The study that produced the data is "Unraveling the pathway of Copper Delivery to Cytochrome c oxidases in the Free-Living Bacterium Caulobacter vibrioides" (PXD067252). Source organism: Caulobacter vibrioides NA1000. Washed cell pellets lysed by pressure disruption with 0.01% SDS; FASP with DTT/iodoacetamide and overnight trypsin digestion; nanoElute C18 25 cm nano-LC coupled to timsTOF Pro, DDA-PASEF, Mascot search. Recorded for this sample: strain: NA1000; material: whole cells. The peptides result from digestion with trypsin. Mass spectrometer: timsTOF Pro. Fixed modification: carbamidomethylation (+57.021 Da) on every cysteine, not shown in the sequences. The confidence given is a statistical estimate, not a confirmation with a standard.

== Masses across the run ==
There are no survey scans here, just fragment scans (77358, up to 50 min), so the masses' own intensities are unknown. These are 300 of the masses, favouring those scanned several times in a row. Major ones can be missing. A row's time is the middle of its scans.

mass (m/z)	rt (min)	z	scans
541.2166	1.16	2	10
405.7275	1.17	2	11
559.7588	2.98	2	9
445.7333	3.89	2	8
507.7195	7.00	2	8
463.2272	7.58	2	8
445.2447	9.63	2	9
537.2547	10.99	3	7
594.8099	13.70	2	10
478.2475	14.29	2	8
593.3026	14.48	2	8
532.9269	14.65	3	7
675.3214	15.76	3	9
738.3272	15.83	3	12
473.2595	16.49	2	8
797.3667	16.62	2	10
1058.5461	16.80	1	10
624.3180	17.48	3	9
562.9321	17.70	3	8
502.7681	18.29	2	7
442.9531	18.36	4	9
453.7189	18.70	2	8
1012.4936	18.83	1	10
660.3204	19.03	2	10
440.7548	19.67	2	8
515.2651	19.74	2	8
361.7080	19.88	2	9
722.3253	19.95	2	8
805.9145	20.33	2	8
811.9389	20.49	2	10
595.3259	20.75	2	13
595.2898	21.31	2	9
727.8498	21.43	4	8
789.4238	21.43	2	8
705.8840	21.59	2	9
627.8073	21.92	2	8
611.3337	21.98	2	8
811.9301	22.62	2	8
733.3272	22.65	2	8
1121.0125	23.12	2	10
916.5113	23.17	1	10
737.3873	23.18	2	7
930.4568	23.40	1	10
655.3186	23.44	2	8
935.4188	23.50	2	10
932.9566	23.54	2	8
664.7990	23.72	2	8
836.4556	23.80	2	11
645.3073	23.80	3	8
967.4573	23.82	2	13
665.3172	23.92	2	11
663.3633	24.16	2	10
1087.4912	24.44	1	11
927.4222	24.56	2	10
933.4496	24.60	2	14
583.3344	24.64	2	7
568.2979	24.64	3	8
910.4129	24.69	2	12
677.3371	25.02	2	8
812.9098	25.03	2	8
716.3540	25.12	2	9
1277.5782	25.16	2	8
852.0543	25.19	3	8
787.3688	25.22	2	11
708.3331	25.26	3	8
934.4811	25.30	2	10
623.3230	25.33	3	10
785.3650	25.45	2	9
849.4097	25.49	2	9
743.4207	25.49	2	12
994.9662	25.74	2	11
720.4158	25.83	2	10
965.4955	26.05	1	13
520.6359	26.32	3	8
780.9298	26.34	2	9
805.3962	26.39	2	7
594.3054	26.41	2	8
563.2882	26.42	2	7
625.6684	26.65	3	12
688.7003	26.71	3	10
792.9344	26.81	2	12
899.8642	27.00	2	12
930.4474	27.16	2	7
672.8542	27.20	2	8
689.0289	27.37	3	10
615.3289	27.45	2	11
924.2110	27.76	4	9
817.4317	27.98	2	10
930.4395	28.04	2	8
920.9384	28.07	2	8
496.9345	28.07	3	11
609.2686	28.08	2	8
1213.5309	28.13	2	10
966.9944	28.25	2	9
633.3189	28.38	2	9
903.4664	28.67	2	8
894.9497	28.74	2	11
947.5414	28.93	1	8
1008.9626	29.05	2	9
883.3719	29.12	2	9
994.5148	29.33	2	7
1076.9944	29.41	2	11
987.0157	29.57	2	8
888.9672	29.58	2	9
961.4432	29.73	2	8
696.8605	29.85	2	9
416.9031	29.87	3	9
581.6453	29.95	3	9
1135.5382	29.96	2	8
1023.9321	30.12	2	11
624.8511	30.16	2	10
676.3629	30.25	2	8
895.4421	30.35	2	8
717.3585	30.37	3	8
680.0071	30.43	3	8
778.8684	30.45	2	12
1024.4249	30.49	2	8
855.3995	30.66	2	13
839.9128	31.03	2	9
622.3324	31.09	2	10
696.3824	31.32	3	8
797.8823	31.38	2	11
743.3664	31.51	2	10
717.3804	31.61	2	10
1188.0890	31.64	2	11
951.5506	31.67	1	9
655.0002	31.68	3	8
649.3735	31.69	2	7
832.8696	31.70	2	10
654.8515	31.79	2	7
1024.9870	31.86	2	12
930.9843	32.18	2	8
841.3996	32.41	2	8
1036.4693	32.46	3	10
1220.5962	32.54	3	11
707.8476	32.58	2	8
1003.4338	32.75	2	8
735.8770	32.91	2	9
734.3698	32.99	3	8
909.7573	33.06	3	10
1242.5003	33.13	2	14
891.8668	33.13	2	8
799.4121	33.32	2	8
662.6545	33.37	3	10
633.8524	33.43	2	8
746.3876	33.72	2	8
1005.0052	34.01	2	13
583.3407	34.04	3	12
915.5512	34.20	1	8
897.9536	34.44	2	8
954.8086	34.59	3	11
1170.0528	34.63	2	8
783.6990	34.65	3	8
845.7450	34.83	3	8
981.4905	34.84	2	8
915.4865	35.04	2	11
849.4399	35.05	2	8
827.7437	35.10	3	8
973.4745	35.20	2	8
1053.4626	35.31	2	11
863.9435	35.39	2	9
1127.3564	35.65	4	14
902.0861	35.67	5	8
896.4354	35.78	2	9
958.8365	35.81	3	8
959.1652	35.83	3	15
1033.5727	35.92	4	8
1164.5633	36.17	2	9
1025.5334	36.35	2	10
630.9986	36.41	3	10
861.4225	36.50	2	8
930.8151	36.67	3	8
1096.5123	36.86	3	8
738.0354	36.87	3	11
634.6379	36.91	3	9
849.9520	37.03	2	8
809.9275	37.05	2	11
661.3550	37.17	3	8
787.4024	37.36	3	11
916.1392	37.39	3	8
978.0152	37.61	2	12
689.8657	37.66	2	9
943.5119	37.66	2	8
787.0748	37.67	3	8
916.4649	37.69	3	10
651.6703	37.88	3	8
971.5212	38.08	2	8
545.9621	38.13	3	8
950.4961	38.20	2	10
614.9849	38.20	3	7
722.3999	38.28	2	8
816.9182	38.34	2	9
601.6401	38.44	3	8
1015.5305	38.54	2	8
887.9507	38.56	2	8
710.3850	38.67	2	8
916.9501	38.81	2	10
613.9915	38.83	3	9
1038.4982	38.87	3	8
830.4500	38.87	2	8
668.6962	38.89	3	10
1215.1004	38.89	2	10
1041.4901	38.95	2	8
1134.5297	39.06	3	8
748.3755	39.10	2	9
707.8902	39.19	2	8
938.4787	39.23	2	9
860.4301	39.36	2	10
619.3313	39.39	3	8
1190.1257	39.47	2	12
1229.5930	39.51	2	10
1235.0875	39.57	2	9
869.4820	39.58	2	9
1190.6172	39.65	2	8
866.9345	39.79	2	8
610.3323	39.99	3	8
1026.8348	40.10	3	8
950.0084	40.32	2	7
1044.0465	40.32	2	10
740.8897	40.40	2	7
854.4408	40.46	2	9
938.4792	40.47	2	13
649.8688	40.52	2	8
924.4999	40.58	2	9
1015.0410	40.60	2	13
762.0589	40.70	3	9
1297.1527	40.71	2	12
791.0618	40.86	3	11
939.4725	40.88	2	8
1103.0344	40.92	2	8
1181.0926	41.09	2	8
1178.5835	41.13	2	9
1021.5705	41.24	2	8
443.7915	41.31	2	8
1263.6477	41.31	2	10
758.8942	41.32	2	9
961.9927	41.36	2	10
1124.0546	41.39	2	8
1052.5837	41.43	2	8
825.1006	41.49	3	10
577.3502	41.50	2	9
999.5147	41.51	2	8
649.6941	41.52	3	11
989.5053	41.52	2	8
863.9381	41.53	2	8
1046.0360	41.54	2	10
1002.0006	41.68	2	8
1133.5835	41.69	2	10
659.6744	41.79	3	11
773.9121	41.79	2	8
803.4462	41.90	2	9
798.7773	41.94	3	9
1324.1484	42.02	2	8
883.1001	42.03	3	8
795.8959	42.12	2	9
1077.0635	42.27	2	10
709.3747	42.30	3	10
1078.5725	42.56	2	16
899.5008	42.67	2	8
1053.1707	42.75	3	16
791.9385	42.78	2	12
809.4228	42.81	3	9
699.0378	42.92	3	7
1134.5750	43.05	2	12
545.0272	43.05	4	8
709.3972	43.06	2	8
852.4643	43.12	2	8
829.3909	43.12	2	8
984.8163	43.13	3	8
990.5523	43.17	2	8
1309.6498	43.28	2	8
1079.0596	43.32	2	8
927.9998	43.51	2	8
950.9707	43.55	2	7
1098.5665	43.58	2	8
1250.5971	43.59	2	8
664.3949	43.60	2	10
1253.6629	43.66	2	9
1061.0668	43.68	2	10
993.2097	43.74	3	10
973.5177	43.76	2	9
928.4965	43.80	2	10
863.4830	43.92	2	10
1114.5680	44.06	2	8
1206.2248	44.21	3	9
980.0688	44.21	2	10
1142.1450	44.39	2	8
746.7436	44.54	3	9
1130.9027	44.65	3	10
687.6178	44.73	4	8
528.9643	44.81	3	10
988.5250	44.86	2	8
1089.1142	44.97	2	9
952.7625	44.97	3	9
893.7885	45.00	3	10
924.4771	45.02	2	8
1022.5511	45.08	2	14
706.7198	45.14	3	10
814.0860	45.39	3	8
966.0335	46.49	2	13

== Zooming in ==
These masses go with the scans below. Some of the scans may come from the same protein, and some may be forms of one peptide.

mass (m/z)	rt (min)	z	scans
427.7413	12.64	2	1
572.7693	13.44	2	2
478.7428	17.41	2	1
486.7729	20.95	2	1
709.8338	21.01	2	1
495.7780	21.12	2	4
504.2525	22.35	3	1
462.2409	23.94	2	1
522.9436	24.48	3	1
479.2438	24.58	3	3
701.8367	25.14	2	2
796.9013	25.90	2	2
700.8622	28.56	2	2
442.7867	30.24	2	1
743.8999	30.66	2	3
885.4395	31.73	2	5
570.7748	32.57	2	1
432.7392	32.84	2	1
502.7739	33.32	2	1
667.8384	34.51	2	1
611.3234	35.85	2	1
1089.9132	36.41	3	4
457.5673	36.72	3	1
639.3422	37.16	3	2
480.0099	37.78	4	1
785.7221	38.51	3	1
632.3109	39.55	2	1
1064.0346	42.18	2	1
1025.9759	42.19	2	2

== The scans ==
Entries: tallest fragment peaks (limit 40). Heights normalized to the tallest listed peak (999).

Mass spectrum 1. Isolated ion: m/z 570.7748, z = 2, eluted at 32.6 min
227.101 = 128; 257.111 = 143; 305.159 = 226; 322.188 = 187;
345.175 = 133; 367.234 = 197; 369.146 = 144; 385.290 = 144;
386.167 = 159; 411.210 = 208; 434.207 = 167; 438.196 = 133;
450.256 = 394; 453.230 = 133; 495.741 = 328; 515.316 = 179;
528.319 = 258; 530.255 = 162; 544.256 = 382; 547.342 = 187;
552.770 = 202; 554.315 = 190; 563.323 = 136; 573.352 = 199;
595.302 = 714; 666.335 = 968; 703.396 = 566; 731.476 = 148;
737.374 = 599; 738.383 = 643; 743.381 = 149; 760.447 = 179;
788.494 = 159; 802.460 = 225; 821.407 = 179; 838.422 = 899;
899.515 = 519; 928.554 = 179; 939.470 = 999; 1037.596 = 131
Annotated peaks: {"305.159": "y2-17", "322.188": "y2", "345.175": "int. TTAA", "386.167": "b4-18", "595.302": "y4", "666.335": "y5", "737.374": "y6", "838.422": "y7", "939.470": "y8"}
Matches:
1. NSTTAASWFR: 99%
From: Localization factor PodJL (podJ, B8GXA0)

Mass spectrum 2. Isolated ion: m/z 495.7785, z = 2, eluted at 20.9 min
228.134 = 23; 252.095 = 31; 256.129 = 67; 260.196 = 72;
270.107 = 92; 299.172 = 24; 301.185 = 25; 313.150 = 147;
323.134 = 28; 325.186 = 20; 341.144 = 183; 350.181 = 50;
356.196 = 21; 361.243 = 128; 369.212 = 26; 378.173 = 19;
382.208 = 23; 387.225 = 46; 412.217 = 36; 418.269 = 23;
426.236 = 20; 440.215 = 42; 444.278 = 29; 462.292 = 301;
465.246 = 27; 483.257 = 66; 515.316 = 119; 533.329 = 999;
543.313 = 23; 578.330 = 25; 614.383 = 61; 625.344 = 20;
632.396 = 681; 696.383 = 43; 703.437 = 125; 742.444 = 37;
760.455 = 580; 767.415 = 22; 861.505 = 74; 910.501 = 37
Annotated peaks: {"228.134": "int. GAV", "260.196": "y2", "270.107": "b3-18", "299.172": "int. GAVA", "341.144": "b4-18", "361.243": "y3", "387.225": "int. ATTL", "440.215": "b5-18", "444.278": "y4-18", "462.292": "y4", "515.316": "y5-18", "533.329": "y5", "614.383": "y6-18", "632.396": "y6", "703.437": "y7", "742.444": "y8-18", "760.455": "y8", "861.505": "y9"}
Matches:
1. ETGAVATTLK: 99%
From: Two-component response regulator (CCNA_02845, A0A0H3CD88)

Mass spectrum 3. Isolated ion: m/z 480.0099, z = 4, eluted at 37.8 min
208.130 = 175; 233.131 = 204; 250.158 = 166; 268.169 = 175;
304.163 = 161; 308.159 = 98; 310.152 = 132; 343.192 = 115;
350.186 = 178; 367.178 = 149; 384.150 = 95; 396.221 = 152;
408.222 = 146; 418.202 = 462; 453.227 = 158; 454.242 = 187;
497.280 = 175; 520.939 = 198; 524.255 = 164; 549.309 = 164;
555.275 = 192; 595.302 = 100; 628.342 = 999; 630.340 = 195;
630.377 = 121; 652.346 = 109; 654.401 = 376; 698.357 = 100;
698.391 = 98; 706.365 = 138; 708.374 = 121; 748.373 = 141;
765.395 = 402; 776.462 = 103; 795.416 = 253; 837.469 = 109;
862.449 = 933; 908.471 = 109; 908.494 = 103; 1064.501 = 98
Annotated peaks: {"304.163": "y2", "418.202": "y4", "453.227": "int. MLHA", "628.342": "y6", "706.365": "b7-18", "748.373": "y7-17", "765.395": "y7", "837.469": "b8", "862.449": "y8", "908.494": "b9"}
Matches:
1. LMLHAASLAFPHPLGGER: 90%
From: Ribosomal large subunit pseudouridine synthase C (CCNA_01343, A0A0H3C7P0)

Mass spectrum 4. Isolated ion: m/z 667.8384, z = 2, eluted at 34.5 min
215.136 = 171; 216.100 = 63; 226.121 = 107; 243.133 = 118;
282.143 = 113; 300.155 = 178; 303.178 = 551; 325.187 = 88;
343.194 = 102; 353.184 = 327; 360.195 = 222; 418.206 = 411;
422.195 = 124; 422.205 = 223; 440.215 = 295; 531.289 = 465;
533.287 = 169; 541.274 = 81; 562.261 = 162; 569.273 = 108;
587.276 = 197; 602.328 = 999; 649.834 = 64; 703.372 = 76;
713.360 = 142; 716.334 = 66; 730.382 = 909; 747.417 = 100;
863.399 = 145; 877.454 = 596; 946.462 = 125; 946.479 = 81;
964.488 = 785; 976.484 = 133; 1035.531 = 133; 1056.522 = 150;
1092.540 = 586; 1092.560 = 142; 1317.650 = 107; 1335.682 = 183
Annotated peaks: {"215.136": "a2", "216.100": "int. GAS", "243.133": "b2", "282.143": "b3-18", "300.155": "b3", "303.178": "y2", "353.184": "b4-18", "418.206": "y3", "440.215": "b5-18", "531.289": "y4", "587.276": "b6-18", "602.328": "y5", "713.360": "y6-17", "716.334": "b7-17", "730.382": "y6", "877.454": "y7", "946.479": "y8-18", "964.488": "y8", "1035.531": "y9", "1092.540": "y10"}
Matches:
1. ELGASFQALDQR: 99%
From: Localization factor PodJL (podJ, B8GXA0)

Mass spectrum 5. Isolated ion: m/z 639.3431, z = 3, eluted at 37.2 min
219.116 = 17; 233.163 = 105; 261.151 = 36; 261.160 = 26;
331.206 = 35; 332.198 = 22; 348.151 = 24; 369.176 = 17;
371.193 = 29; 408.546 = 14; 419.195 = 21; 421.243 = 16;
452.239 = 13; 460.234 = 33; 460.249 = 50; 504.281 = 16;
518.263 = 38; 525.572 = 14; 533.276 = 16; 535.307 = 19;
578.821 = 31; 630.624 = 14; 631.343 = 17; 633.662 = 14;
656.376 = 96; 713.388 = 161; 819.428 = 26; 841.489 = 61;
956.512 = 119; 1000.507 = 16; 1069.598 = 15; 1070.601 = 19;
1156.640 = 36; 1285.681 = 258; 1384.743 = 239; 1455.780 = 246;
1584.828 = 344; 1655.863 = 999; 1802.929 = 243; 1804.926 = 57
Annotated peaks: {"233.163": "a2", "261.160": "b2", "331.206": "y3", "332.198": "b3", "371.193": "int. AEAV", "419.195": "int. FAEA", "421.243": "y8^2", "460.249": "y4", "535.307": "y10^2", "578.821": "y11^2", "631.343": "b6", "633.662": "precursor-17^3", "656.376": "y6", "713.388": "y7", "819.428": "y16-18^2", "841.489": "y8", "956.512": "y9", "1069.598": "y10", "1070.601": "y10 M+1", "1156.640": "y11", "1285.681": "y12", "1384.743": "y13", "1455.780": "y14", "1584.828": "y15", "1655.863": "y16", "1802.929": "y17"}
Matches:
1. LFAEAVESIDKGPVEGVR: 99%
From: Phosphonates transport system permease protein phnE (CCNA_00368, A0A0H3C553)

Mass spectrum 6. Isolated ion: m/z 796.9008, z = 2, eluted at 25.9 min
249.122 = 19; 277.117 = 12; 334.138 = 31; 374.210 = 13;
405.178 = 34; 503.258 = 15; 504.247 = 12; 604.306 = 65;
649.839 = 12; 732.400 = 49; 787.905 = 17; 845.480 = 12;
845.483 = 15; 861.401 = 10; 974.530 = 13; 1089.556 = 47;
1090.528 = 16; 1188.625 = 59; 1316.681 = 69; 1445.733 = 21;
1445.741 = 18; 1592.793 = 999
Annotated peaks: {"249.122": "a2", "277.117": "b2", "334.138": "b3", "405.178": "b4", "503.258": "y4", "504.247": "b5", "604.306": "y5", "649.839": "y12-18^2", "732.400": "y6", "845.483": "y7", "861.401": "b8", "974.530": "y8", "1089.556": "y9", "1188.625": "y10", "1316.681": "y12", "1445.733": "y13", "1592.793": "precursor"}
Matches:
1. FEGAVDELKTEQAR: 99%
From: Localization factor PodJL (podJ, B8GXA0)

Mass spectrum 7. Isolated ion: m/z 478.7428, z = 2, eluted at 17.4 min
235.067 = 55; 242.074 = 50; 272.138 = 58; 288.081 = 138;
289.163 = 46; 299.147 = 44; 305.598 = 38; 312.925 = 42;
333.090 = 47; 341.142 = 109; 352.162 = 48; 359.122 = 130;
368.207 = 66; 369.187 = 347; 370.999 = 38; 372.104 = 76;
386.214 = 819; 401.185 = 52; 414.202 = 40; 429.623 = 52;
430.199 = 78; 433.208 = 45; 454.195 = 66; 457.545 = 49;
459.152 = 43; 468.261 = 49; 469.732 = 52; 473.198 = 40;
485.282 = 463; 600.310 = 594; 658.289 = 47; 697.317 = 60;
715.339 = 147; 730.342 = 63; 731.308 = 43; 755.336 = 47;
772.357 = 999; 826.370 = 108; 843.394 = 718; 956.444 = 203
Annotated peaks: {"272.138": "y2-17", "288.081": "int. GDD", "289.163": "y2", "359.122": "int. AGDD", "369.187": "y3-17", "386.214": "y3", "454.195": "b5-18", "468.261": "y4-17", "469.732": "precursor-18^2", "485.282": "y4", "600.310": "y5", "715.339": "y6", "755.336": "y7-17", "772.357": "y7", "826.370": "y8-17", "843.394": "y8"}
Matches:
1. LAGDDVPNR: 99%
From: Localization factor PodJL (podJ, B8GXA0)

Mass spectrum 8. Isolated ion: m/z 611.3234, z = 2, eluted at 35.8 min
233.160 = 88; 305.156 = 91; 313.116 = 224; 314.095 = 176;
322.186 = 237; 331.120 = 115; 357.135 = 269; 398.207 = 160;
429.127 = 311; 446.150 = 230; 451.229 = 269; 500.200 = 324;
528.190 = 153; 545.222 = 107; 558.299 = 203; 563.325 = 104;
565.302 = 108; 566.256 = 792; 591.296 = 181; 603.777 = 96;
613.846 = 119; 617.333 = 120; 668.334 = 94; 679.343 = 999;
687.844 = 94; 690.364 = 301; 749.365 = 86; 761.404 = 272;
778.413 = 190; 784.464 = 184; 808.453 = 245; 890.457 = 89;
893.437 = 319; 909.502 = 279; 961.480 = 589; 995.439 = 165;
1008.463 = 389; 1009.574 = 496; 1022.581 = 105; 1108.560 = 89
Relative to scan 5, this peptide measures about 694.38 Da lighter. Moved by the same mass: that scan's y12 to 591.296 (y5 here), y13 to 690.364 (y6 here), y14 to 761.404 (y7 here), y16 to 961.480 (y9 here), y17 to 1108.560 (y10 here).
Annotated peaks: {"591.296": "y5", "690.364": "y6", "761.404": "y7", "961.480": "y9", "1108.560": "y10"}
Matches:
1. LFAEAVESIDK: 99%
From: Phosphonates transport system permease protein phnE (CCNA_00368, A0A0H3C553)
Looks chimeric with: TNDDVLDEFR (2+, m/z 612.28): y2 322.186, b4 446.150, y3 451.229, b5 545.222, y4 566.256, y5 679.343, y6 778.413, y7 893.437, y8 1008.463

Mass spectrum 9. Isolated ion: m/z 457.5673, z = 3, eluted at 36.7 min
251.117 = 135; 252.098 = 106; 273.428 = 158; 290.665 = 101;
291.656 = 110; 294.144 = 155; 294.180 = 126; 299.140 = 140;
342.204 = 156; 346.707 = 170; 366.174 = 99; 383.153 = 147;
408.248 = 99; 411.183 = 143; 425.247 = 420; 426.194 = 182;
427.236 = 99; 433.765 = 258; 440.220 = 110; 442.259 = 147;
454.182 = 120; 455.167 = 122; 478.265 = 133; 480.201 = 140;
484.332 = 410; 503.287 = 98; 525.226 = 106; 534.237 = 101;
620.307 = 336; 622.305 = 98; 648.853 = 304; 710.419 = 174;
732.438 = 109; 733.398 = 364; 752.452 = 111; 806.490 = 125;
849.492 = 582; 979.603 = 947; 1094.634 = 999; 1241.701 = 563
Annotated peaks: {"294.180": "y2", "426.194": "a4", "440.220": "y3-17", "454.182": "b4", "620.307": "y4", "733.398": "y5"}
Matches:
1. AMHNLALYYFK: 90%
From: Localization factor PodJL (podJ, B8GXA0)

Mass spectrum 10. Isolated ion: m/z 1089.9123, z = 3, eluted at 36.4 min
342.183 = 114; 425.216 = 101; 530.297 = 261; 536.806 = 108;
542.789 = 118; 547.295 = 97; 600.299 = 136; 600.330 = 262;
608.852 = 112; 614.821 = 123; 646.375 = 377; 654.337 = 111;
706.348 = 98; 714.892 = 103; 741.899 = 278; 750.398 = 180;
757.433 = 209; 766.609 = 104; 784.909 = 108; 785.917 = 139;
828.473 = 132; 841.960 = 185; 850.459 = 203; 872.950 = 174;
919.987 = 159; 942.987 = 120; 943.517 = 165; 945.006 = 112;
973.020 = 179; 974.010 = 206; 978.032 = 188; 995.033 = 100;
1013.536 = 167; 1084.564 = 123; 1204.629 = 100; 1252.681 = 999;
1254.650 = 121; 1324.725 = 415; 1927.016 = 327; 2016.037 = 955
Annotated peaks: {"425.216": "int. PAAAN", "530.297": "y5", "542.789": "y11^2", "600.330": "b11^2", "646.375": "b6", "714.892": "b13^2", "741.899": "b14-17^2", "750.398": "b14^2", "757.433": "y7", "784.909": "y17^2", "828.473": "y8", "841.960": "b16-17^2", "850.459": "b16^2", "973.020": "b19^2", "1013.536": "y10", "1084.564": "y23^2", "1252.681": "y13", "1254.650": "y26-17^2", "1927.016": "b19-18", "2016.037": "b20"}
Matches:
1. SALAFRPQTQVQTASLSSAAPAAANANLGVAQR: 90%
From: Localization factor PodJL (podJ, B8GXA0)

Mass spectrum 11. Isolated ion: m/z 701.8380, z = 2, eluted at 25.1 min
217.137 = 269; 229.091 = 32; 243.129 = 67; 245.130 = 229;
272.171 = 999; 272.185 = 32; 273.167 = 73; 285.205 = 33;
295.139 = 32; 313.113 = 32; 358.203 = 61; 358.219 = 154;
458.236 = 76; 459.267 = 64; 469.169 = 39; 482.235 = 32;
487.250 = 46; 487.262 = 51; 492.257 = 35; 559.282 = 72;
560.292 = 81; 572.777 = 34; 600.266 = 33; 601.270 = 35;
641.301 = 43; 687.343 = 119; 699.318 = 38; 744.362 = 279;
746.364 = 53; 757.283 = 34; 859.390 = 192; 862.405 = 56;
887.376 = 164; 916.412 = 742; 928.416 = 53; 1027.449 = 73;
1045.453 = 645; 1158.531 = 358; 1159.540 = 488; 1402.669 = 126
Annotated peaks: {"217.137": "a2", "245.130": "b2", "272.171": "y2", "358.219": "b3", "458.236": "y4", "487.262": "b4", "559.282": "y5", "641.301": "b6-18", "687.343": "y6", "744.362": "y7", "859.390": "y8", "916.412": "y9", "928.416": "b9-17", "1027.449": "y10-18", "1045.453": "y10", "1158.531": "y11", "1159.540": "y11 M+1", "1402.669": "precursor"}
Matches:
1. MIIEGDGQTADPR: 99%
From: Localization factor PodJL (podJ, B8GXA0)

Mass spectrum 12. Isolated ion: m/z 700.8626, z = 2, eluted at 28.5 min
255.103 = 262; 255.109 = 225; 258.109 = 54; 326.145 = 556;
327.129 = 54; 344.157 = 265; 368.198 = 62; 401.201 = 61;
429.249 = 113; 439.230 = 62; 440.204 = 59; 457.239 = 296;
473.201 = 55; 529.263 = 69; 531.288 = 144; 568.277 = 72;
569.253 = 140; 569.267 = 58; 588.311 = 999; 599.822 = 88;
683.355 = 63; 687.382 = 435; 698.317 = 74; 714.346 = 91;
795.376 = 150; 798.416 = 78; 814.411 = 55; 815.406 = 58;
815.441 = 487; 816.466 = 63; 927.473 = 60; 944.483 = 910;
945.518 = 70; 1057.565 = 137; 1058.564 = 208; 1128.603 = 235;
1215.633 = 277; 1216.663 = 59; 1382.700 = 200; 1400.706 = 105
Annotated peaks: {"255.109": "b3-18", "258.109": "int. EQ", "326.145": "b4-18", "327.129": "b4-17", "344.157": "b4", "401.201": "int. SAIE", "429.249": "a5", "439.230": "b5-18", "457.239": "b5", "531.288": "y5", "568.277": "b6-18", "569.253": "b6-17", "588.311": "y6", "687.382": "y7", "714.346": "b7", "798.416": "y8-17", "815.441": "y8", "944.483": "y9", "1057.565": "y10", "1128.603": "y11", "1215.633": "y12", "1400.706": "precursor"}
Matches:
1. NASAIEQVGGEVAR: 99%
From: Localization factor PodJL (podJ, B8GXA0)

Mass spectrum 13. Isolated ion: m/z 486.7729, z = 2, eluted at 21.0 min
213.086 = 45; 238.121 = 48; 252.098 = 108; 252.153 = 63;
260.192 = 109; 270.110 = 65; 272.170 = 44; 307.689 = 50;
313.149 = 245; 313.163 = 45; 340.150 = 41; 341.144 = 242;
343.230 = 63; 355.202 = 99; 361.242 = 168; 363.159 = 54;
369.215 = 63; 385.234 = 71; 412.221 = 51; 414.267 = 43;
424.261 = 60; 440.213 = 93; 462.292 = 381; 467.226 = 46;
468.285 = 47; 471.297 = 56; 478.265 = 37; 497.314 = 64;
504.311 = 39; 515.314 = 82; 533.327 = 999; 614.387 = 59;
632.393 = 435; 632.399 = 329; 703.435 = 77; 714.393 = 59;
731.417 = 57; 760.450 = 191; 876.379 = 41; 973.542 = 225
Against scan 2, the neutral mass is about 18.01 Da lighter. Recurring here: scan 2's y2, y3, y4, y5, y6, y7 and y8.
Annotated peaks: {"213.086": "b2", "252.098": "b3-18", "260.192": "y2", "270.110": "b3", "313.149": "a4", "341.144": "b4", "343.230": "y3-18", "361.242": "y3", "440.213": "b5", "462.292": "y4", "478.265": "precursor-17^2", "515.314": "y5-18", "533.327": "y5", "614.387": "y6-18", "632.399": "y6", "703.435": "y7", "760.450": "y8"}
Matches:
1. [Glu->pyro-Glu]-ETGAVATTLK: 75%
From: Two-component response regulator (CCNA_02845, A0A0H3CD88), if the peptide is right

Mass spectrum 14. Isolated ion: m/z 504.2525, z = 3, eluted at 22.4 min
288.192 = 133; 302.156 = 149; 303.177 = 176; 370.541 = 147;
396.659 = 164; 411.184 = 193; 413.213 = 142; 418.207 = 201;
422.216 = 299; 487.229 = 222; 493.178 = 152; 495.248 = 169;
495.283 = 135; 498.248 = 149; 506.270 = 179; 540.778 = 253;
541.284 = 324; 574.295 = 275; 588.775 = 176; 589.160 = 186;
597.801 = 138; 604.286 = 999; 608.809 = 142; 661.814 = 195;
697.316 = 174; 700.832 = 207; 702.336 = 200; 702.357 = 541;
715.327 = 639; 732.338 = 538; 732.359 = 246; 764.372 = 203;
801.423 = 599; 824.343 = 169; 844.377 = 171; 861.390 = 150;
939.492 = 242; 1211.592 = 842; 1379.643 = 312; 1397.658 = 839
Annotated peaks: {"303.177": "y2", "498.248": "precursor-18^3", "540.778": "y10^2", "541.284": "y10^2 M+1", "574.295": "y5", "661.814": "y12-18^2", "702.357": "y6", "801.423": "y7", "1211.592": "y11", "1379.643": "y13-18", "1397.658": "y13"}
Matches:
1. LGEMAAHVQAAEQR: 99%
From: Localization factor PodJL (podJ, B8GXA0)

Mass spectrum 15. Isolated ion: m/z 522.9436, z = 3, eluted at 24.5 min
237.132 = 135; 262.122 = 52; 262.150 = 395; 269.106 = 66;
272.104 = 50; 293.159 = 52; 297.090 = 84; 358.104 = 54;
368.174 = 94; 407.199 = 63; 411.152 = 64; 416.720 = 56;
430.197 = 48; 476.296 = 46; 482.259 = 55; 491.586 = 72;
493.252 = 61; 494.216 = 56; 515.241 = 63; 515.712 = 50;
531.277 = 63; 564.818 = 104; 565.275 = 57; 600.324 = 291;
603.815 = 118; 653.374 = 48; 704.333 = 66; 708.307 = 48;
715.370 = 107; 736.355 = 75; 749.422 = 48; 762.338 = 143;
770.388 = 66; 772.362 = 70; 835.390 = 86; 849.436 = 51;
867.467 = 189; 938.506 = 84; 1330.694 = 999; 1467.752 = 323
Annotated peaks: {"237.132": "b2", "262.150": "y2", "269.106": "int. HM", "368.174": "b3", "564.818": "y11^2", "600.324": "y12^2", "715.370": "y7", "1330.694": "y13", "1467.752": "y14"}
Matches:
1. VHMASIGRPLAGDSR: 90%
From: Ribosomal large subunit pseudouridine synthase C (CCNA_01343, A0A0H3C7P0)

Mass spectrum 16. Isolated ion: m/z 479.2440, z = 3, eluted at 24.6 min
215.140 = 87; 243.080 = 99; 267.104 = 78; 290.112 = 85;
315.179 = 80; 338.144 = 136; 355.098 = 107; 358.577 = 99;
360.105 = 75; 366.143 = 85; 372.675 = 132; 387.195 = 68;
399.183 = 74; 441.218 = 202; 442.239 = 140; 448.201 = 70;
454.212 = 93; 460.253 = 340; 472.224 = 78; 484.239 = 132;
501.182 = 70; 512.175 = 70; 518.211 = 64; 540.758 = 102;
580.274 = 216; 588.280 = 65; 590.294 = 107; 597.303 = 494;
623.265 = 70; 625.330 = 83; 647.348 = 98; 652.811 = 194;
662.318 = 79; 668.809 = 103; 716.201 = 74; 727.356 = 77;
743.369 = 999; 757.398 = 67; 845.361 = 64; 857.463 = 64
Annotated peaks: {"215.140": "a2", "338.144": "int. AEH", "442.239": "y4-18", "460.253": "y4", "540.758": "y10^2", "597.303": "y11^2", "652.811": "y12-18^2", "743.369": "y7"}
Matches:
1. IEIAEHPADEVGR: 90%
From: Localization factor PodJL (podJ, B8GXA0)

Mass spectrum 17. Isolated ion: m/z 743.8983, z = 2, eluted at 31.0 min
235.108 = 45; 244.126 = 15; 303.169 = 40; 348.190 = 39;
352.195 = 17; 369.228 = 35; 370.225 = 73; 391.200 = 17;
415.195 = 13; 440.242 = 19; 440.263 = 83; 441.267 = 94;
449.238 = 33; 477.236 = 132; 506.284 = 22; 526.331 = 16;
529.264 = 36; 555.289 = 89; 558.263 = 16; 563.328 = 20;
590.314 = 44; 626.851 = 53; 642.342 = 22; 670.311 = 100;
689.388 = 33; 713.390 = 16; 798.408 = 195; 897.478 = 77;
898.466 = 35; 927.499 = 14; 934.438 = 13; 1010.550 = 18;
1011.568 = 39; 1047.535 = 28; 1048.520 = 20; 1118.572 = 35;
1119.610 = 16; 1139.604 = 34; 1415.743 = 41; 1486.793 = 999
Annotated peaks: {"235.108": "b2", "348.190": "b3", "352.195": "y3-17", "369.228": "y3", "391.200": "y7-17^2", "440.242": "y8-18^2", "440.263": "y4", "449.238": "y8^2", "477.236": "b4", "555.289": "y5", "590.314": "b5", "626.851": "y11^2", "670.311": "y6", "689.388": "b6", "798.408": "y7", "897.478": "y8", "1010.550": "y9", "1047.535": "b9", "1118.572": "b10", "1139.604": "y10", "1415.743": "y12", "1486.793": "precursor"}
Matches:
1. AYLEIVKDDAPPR: 99%
From: Localization factor PodJL (podJ, B8GXA0)

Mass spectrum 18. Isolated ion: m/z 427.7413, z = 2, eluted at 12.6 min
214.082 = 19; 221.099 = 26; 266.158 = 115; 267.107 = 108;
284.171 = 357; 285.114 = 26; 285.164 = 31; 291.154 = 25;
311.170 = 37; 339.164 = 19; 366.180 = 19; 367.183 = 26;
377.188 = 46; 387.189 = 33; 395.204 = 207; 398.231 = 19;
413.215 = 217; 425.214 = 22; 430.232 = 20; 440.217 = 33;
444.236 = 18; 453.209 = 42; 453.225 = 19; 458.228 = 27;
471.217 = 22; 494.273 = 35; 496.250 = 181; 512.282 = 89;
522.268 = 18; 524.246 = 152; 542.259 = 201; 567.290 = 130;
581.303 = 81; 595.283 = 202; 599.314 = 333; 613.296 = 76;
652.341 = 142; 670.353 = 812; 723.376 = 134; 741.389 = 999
Annotated peaks: {"267.107": "int. EH", "284.171": "y2", "291.154": "y5-18^2", "366.180": "int. VEH", "387.189": "int. ASVE", "395.204": "y3-18", "413.215": "y3", "453.209": "int. SVEH", "494.273": "y4-18", "512.282": "y4", "581.303": "y5-18", "599.314": "y5", "652.341": "y6-18", "670.353": "y6", "723.376": "y7-18", "741.389": "y7"}
Matches:
1. IAASVEHK: 99%
From: Localization factor PodJL (podJ, B8GXA0)

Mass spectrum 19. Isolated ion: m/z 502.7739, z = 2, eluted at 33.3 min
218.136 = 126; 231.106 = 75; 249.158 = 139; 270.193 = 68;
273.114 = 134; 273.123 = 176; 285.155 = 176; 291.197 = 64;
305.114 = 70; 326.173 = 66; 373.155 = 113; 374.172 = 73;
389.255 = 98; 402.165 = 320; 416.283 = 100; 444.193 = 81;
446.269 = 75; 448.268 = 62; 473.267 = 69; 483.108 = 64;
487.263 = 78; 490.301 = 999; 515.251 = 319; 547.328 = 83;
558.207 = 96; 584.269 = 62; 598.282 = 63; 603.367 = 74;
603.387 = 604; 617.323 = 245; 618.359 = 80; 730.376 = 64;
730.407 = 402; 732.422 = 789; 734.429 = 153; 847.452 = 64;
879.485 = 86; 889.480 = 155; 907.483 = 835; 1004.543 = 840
Annotated peaks: -
Matches: unassigned

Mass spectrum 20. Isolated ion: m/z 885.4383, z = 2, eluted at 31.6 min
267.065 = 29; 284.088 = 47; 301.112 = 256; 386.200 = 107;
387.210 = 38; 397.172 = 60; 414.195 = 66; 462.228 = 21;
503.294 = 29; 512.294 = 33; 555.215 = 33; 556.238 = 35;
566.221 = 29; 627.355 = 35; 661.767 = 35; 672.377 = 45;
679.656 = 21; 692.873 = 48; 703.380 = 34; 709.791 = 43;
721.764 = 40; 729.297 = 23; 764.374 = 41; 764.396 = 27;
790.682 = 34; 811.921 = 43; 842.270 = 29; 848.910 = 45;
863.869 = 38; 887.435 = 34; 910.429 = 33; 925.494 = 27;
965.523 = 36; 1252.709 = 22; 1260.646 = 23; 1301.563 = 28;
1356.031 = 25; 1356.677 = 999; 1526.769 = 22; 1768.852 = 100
Annotated peaks: {"284.088": "b3-17", "301.112": "b3", "386.200": "a4", "397.172": "b4-17", "414.195": "b4", "503.294": "y4", "703.380": "y6", "1356.677": "y13", "1526.769": "y15"}
Matches:
1. DQGLPPTGSVDAETLNR: 90%
From: Localization factor PodJL (podJ, B8GXA0)

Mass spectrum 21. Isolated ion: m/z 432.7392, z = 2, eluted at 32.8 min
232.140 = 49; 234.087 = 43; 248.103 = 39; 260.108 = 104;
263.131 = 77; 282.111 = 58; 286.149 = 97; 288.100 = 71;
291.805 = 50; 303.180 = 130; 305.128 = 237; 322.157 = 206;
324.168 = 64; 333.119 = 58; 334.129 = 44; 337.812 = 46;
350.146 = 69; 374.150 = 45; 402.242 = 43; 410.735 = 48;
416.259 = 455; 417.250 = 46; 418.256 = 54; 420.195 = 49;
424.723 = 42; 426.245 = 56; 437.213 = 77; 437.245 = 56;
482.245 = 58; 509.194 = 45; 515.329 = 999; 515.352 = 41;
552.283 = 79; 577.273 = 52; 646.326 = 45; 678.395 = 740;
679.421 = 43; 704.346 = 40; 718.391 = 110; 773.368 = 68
Annotated peaks: {"232.140": "y2", "286.149": "y3-17", "303.180": "y3", "322.157": "a2", "350.146": "b2", "416.259": "y4", "515.329": "y5", "678.395": "y6"}
Matches:
1. WYVIAGR: 99%
From: Localization factor PodJL (podJ, B8GXA0)

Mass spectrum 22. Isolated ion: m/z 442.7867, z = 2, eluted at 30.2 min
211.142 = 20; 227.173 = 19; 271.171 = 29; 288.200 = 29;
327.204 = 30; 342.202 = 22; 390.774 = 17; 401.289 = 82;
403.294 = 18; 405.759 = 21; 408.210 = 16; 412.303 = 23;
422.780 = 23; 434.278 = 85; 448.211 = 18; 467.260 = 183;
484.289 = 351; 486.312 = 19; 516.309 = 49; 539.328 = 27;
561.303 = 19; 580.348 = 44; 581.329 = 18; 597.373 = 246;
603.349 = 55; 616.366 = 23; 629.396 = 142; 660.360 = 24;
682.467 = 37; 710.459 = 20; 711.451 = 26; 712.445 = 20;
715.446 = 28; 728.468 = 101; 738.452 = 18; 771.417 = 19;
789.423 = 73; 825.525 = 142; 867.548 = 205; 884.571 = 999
Annotated peaks: {"288.200": "y2", "342.202": "int. LDL", "401.289": "y3", "434.278": "precursor-17^2", "467.260": "b4-17", "484.289": "b4", "516.309": "y4", "580.348": "b5-17", "597.373": "b5", "629.396": "y5", "710.459": "b6", "711.451": "y6-17", "728.468": "y6", "884.571": "precursor"}
Matches:
1. RVLDLIR: 95%
From: Phosphonates transport system permease protein phnE (CCNA_00368, A0A0H3C553)

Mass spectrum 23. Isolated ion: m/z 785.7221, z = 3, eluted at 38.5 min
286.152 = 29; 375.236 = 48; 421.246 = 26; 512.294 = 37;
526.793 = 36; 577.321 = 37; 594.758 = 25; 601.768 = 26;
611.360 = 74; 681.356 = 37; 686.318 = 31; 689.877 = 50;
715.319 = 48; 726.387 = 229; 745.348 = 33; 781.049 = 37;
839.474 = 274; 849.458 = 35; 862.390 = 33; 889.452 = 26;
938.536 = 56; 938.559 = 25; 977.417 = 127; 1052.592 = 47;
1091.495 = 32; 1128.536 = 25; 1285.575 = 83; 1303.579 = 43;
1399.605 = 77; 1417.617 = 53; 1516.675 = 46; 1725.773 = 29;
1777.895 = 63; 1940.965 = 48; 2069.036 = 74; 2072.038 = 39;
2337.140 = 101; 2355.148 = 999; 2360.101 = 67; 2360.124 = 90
Annotated peaks: {"286.152": "b2", "375.236": "y3", "512.294": "y4", "526.793": "y9^2", "577.321": "y10^2", "601.768": "b9^2", "611.360": "y5", "681.356": "y12-17^2", "689.877": "y12^2", "715.319": "b5", "726.387": "y6", "839.474": "y7", "862.390": "b6", "889.452": "y15^2", "938.536": "y8", "977.417": "b7", "1052.592": "y9", "1128.536": "y18^2", "1285.575": "b10-18", "1303.579": "b10", "1399.605": "b11-18", "1417.617": "b11", "1516.675": "b12", "1777.895": "y15", "1940.965": "y16", "2355.148": "precursor"}
Matches:
1. VWEYHFDPQTNVIDVHISR: 99%
From: Two-component response regulator (CCNA_02845, A0A0H3CD88)

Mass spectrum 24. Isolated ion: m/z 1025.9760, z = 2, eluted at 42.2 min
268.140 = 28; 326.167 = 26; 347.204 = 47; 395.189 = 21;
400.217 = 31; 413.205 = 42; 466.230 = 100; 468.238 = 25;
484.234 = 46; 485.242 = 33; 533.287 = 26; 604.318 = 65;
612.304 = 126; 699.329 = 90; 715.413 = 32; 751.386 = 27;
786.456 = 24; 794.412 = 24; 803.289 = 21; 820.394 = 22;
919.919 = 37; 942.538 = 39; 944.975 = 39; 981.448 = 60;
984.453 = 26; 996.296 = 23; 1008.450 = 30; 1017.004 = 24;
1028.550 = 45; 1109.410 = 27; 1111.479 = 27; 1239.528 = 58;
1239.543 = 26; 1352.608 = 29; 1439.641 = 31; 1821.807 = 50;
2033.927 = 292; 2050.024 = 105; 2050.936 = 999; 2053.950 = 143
Annotated peaks: {"326.167": "b3", "347.204": "y3", "395.189": "b4-18", "400.217": "int. LSAQ", "413.205": "b4", "466.230": "b5-18", "484.234": "b5", "533.287": "y4", "604.318": "y5", "612.304": "b6", "699.329": "b7", "751.386": "y6", "794.412": "b8-18", "919.919": "y16^2", "981.448": "y8", "1239.528": "y10", "1352.608": "y11", "1439.641": "y12", "1821.807": "y16-17", "2050.936": "precursor"}
Matches:
1. DPLSAQSLEEDDFAWATR: 99%
From: Acetylspermidine deacetylase (CCNA_02153, A0A0H3CB98)
Looks chimeric with: KLSLAAMAGVLSDDDEDETA (2+, m/z 1025.98): b7 715.413, b8 786.456, b10 942.538, y10 1109.410

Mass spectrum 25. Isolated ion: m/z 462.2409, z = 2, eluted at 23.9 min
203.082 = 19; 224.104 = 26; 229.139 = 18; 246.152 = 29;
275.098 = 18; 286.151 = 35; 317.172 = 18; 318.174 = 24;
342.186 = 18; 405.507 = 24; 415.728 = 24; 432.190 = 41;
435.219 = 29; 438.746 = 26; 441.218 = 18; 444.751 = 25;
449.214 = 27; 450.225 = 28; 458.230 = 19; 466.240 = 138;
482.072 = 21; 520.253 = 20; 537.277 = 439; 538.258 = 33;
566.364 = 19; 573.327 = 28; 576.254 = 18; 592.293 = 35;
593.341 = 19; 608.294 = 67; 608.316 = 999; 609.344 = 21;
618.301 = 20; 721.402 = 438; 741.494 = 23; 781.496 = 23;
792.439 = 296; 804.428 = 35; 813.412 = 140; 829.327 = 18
Annotated peaks: {"203.082": "b2", "286.151": "y2-17", "449.214": "y3-17", "466.240": "y3", "520.253": "y4-17", "537.277": "y4", "608.316": "y5", "721.402": "y6", "792.439": "y7"}
Matches:
1. MAIAAYQR: 99%
From: Localization factor PodJL (podJ, B8GXA0)

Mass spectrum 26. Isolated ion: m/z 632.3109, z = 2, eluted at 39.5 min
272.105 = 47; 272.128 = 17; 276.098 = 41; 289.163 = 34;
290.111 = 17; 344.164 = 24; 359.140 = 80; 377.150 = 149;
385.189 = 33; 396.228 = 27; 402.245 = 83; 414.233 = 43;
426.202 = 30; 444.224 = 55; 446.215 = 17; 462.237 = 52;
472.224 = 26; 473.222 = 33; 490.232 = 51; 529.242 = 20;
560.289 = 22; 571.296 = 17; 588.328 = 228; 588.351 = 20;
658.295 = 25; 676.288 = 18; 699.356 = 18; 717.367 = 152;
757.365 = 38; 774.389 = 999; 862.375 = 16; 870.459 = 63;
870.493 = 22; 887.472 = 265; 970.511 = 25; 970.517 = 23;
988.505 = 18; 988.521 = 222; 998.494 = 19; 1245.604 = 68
Annotated peaks: {"276.098": "b3", "289.163": "y2", "359.140": "b4-18", "377.150": "b4", "402.245": "y3", "462.237": "a5", "472.224": "b5-18", "490.232": "b5", "529.242": "b6-18", "560.289": "y9^2", "571.296": "y4-17", "588.328": "y4", "676.288": "b7", "699.356": "y5-18", "717.367": "y5", "757.365": "y6-17", "774.389": "y6", "862.375": "b8", "887.472": "y7", "970.511": "y8-18", "988.521": "y8"}
Matches:
1. SGMTLGEWLNR: 99%
From: Localization factor PodJL (podJ, B8GXA0)

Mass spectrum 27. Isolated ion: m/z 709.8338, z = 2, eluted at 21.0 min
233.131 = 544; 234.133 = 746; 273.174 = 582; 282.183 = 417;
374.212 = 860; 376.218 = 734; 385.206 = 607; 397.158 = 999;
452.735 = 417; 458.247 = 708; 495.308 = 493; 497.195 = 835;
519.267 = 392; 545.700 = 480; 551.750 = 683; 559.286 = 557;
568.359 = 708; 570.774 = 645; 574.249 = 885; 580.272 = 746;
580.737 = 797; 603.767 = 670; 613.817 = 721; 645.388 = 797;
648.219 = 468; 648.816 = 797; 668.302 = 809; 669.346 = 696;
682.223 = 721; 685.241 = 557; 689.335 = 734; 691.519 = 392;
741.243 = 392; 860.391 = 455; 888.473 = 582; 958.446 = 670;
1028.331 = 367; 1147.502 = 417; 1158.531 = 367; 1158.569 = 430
Against scan 11, the neutral mass is about 15.99 Da heavier. Recurring here: scan 11's y5 and y11. Shifted by that mass: scan 11's b3 to 374.212.
Annotated peaks: {"233.131": "a2", "374.212": "b3", "559.286": "y5", "570.774": "y11-18^2", "860.391": "b8", "1147.502": "b11", "1158.531": "y11"}
Matches:
1. M[Oxidation]IIEGDGQTADPR: 90%
From: Localization factor PodJL (podJ, B8GXA0)

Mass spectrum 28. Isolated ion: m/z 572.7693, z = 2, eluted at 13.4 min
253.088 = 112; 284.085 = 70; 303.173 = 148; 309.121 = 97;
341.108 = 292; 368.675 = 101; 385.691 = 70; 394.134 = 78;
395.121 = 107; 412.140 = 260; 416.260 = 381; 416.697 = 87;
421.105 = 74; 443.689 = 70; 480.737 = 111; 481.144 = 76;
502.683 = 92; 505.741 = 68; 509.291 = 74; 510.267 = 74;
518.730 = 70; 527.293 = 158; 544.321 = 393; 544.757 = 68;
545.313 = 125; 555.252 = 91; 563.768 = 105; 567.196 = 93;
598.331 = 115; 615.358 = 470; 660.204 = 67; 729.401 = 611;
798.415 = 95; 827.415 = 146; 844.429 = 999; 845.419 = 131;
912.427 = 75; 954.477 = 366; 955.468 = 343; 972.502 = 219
Annotated peaks: -
Matches: no confident match

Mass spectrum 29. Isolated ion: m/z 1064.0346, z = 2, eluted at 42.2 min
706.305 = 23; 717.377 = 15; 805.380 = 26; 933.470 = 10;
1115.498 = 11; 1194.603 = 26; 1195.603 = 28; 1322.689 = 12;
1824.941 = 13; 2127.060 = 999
Annotated peaks: {"706.305": "b7", "805.380": "b8", "933.470": "b9", "1194.603": "y10", "1195.603": "y10 M+1", "1322.689": "y11", "2127.060": "precursor"}
Matches:
1. AGADDYLVKPYAFPELMAR: 60%
From: Two-component response regulator (CCNA_02845, A0A0H3CD88), if the peptide is right

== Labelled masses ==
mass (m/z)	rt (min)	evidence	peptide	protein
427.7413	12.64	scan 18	IAASVEHK	podJ
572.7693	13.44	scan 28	unlabelled	-
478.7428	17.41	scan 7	LAGDDVPNR	podJ
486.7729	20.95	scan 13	[Glu->pyro-Glu]-ETGAVATTLK (uncertain)	Two-component response regulator (A0A0H3CD88), if the peptide is right
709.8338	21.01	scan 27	M[Oxidation]IIEGDGQTADPR	podJ
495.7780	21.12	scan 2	ETGAVATTLK	Two-component response regulator (A0A0H3CD88)
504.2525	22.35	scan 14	LGEMAAHVQAAEQR	podJ
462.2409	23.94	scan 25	MAIAAYQR	podJ
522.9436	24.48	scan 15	VHMASIGRPLAGDSR	Ribosomal large subunit pseudouridine synthase C (A0A0H3C7P0)
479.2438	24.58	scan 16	IEIAEHPADEVGR	podJ
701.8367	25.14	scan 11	MIIEGDGQTADPR	podJ
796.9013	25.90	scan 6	FEGAVDELKTEQAR	podJ
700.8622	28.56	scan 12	NASAIEQVGGEVAR	podJ
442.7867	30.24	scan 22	RVLDLIR	Phosphonates transport system permease protein phnE (A0A0H3C553)
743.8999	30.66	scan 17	AYLEIVKDDAPPR	podJ
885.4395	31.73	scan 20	DQGLPPTGSVDAETLNR	podJ
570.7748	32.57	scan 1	NSTTAASWFR	podJ
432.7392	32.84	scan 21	WYVIAGR	podJ
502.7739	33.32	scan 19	unlabelled	-
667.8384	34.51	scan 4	ELGASFQALDQR	podJ
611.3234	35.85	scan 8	LFAEAVESIDK	Phosphonates transport system permease protein phnE (A0A0H3C553)
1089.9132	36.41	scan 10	SALAFRPQTQVQTASLSSAAPAAANANLGVAQR	podJ
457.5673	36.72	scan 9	AMHNLALYYFK	podJ
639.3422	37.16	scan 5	LFAEAVESIDKGPVEGVR	Phosphonates transport system permease protein phnE (A0A0H3C553)
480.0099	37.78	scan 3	LMLHAASLAFPHPLGGER	Ribosomal large subunit pseudouridine synthase C (A0A0H3C7P0)
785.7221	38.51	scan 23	VWEYHFDPQTNVIDVHISR	Two-component response regulator (A0A0H3CD88)
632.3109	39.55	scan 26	SGMTLGEWLNR	podJ
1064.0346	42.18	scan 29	AGADDYLVKPYAFPELMAR (uncertain)	Two-component response regulator (A0A0H3CD88), if the peptide is right
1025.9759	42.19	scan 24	DPLSAQSLEEDDFAWATR	Acetylspermidine deacetylase (A0A0H3CB98)

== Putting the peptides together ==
- Scans 1, 4, 6, 7, 9, 10, 11, 12, 14, 16, 17, 18, 20, 21, 25, 26 and 27: 16 peptides of Localization factor PodJL (podJ, B8GXA0). These scans cover residues 27-85, 136-149, 238-249, 303-316, 346-367, 796-806, 813-822, 856-862, 890-922 and 944-968 of its 974 residues.
- Scans 2 and 23: 2 peptides of Two-component response regulator (CCNA_02845, A0A0H3CD88). These scans cover residues 120-129 and 179-197 of its 223 residues. Scans 13 and 29 may belong here too.
- Scans 3 and 15: 2 peptides of Ribosomal large subunit pseudouridine synthase C (CCNA_01343, A0A0H3C7P0). These scans cover residues 191-205 and 220-237 of its 270 residues.
- Scans 5, 8 and 22: 3 peptides of Phosphonates transport system permease protein phnE (CCNA_00368, A0A0H3C553). These scans cover residues 128-134 and 171-188 of its 278 residues.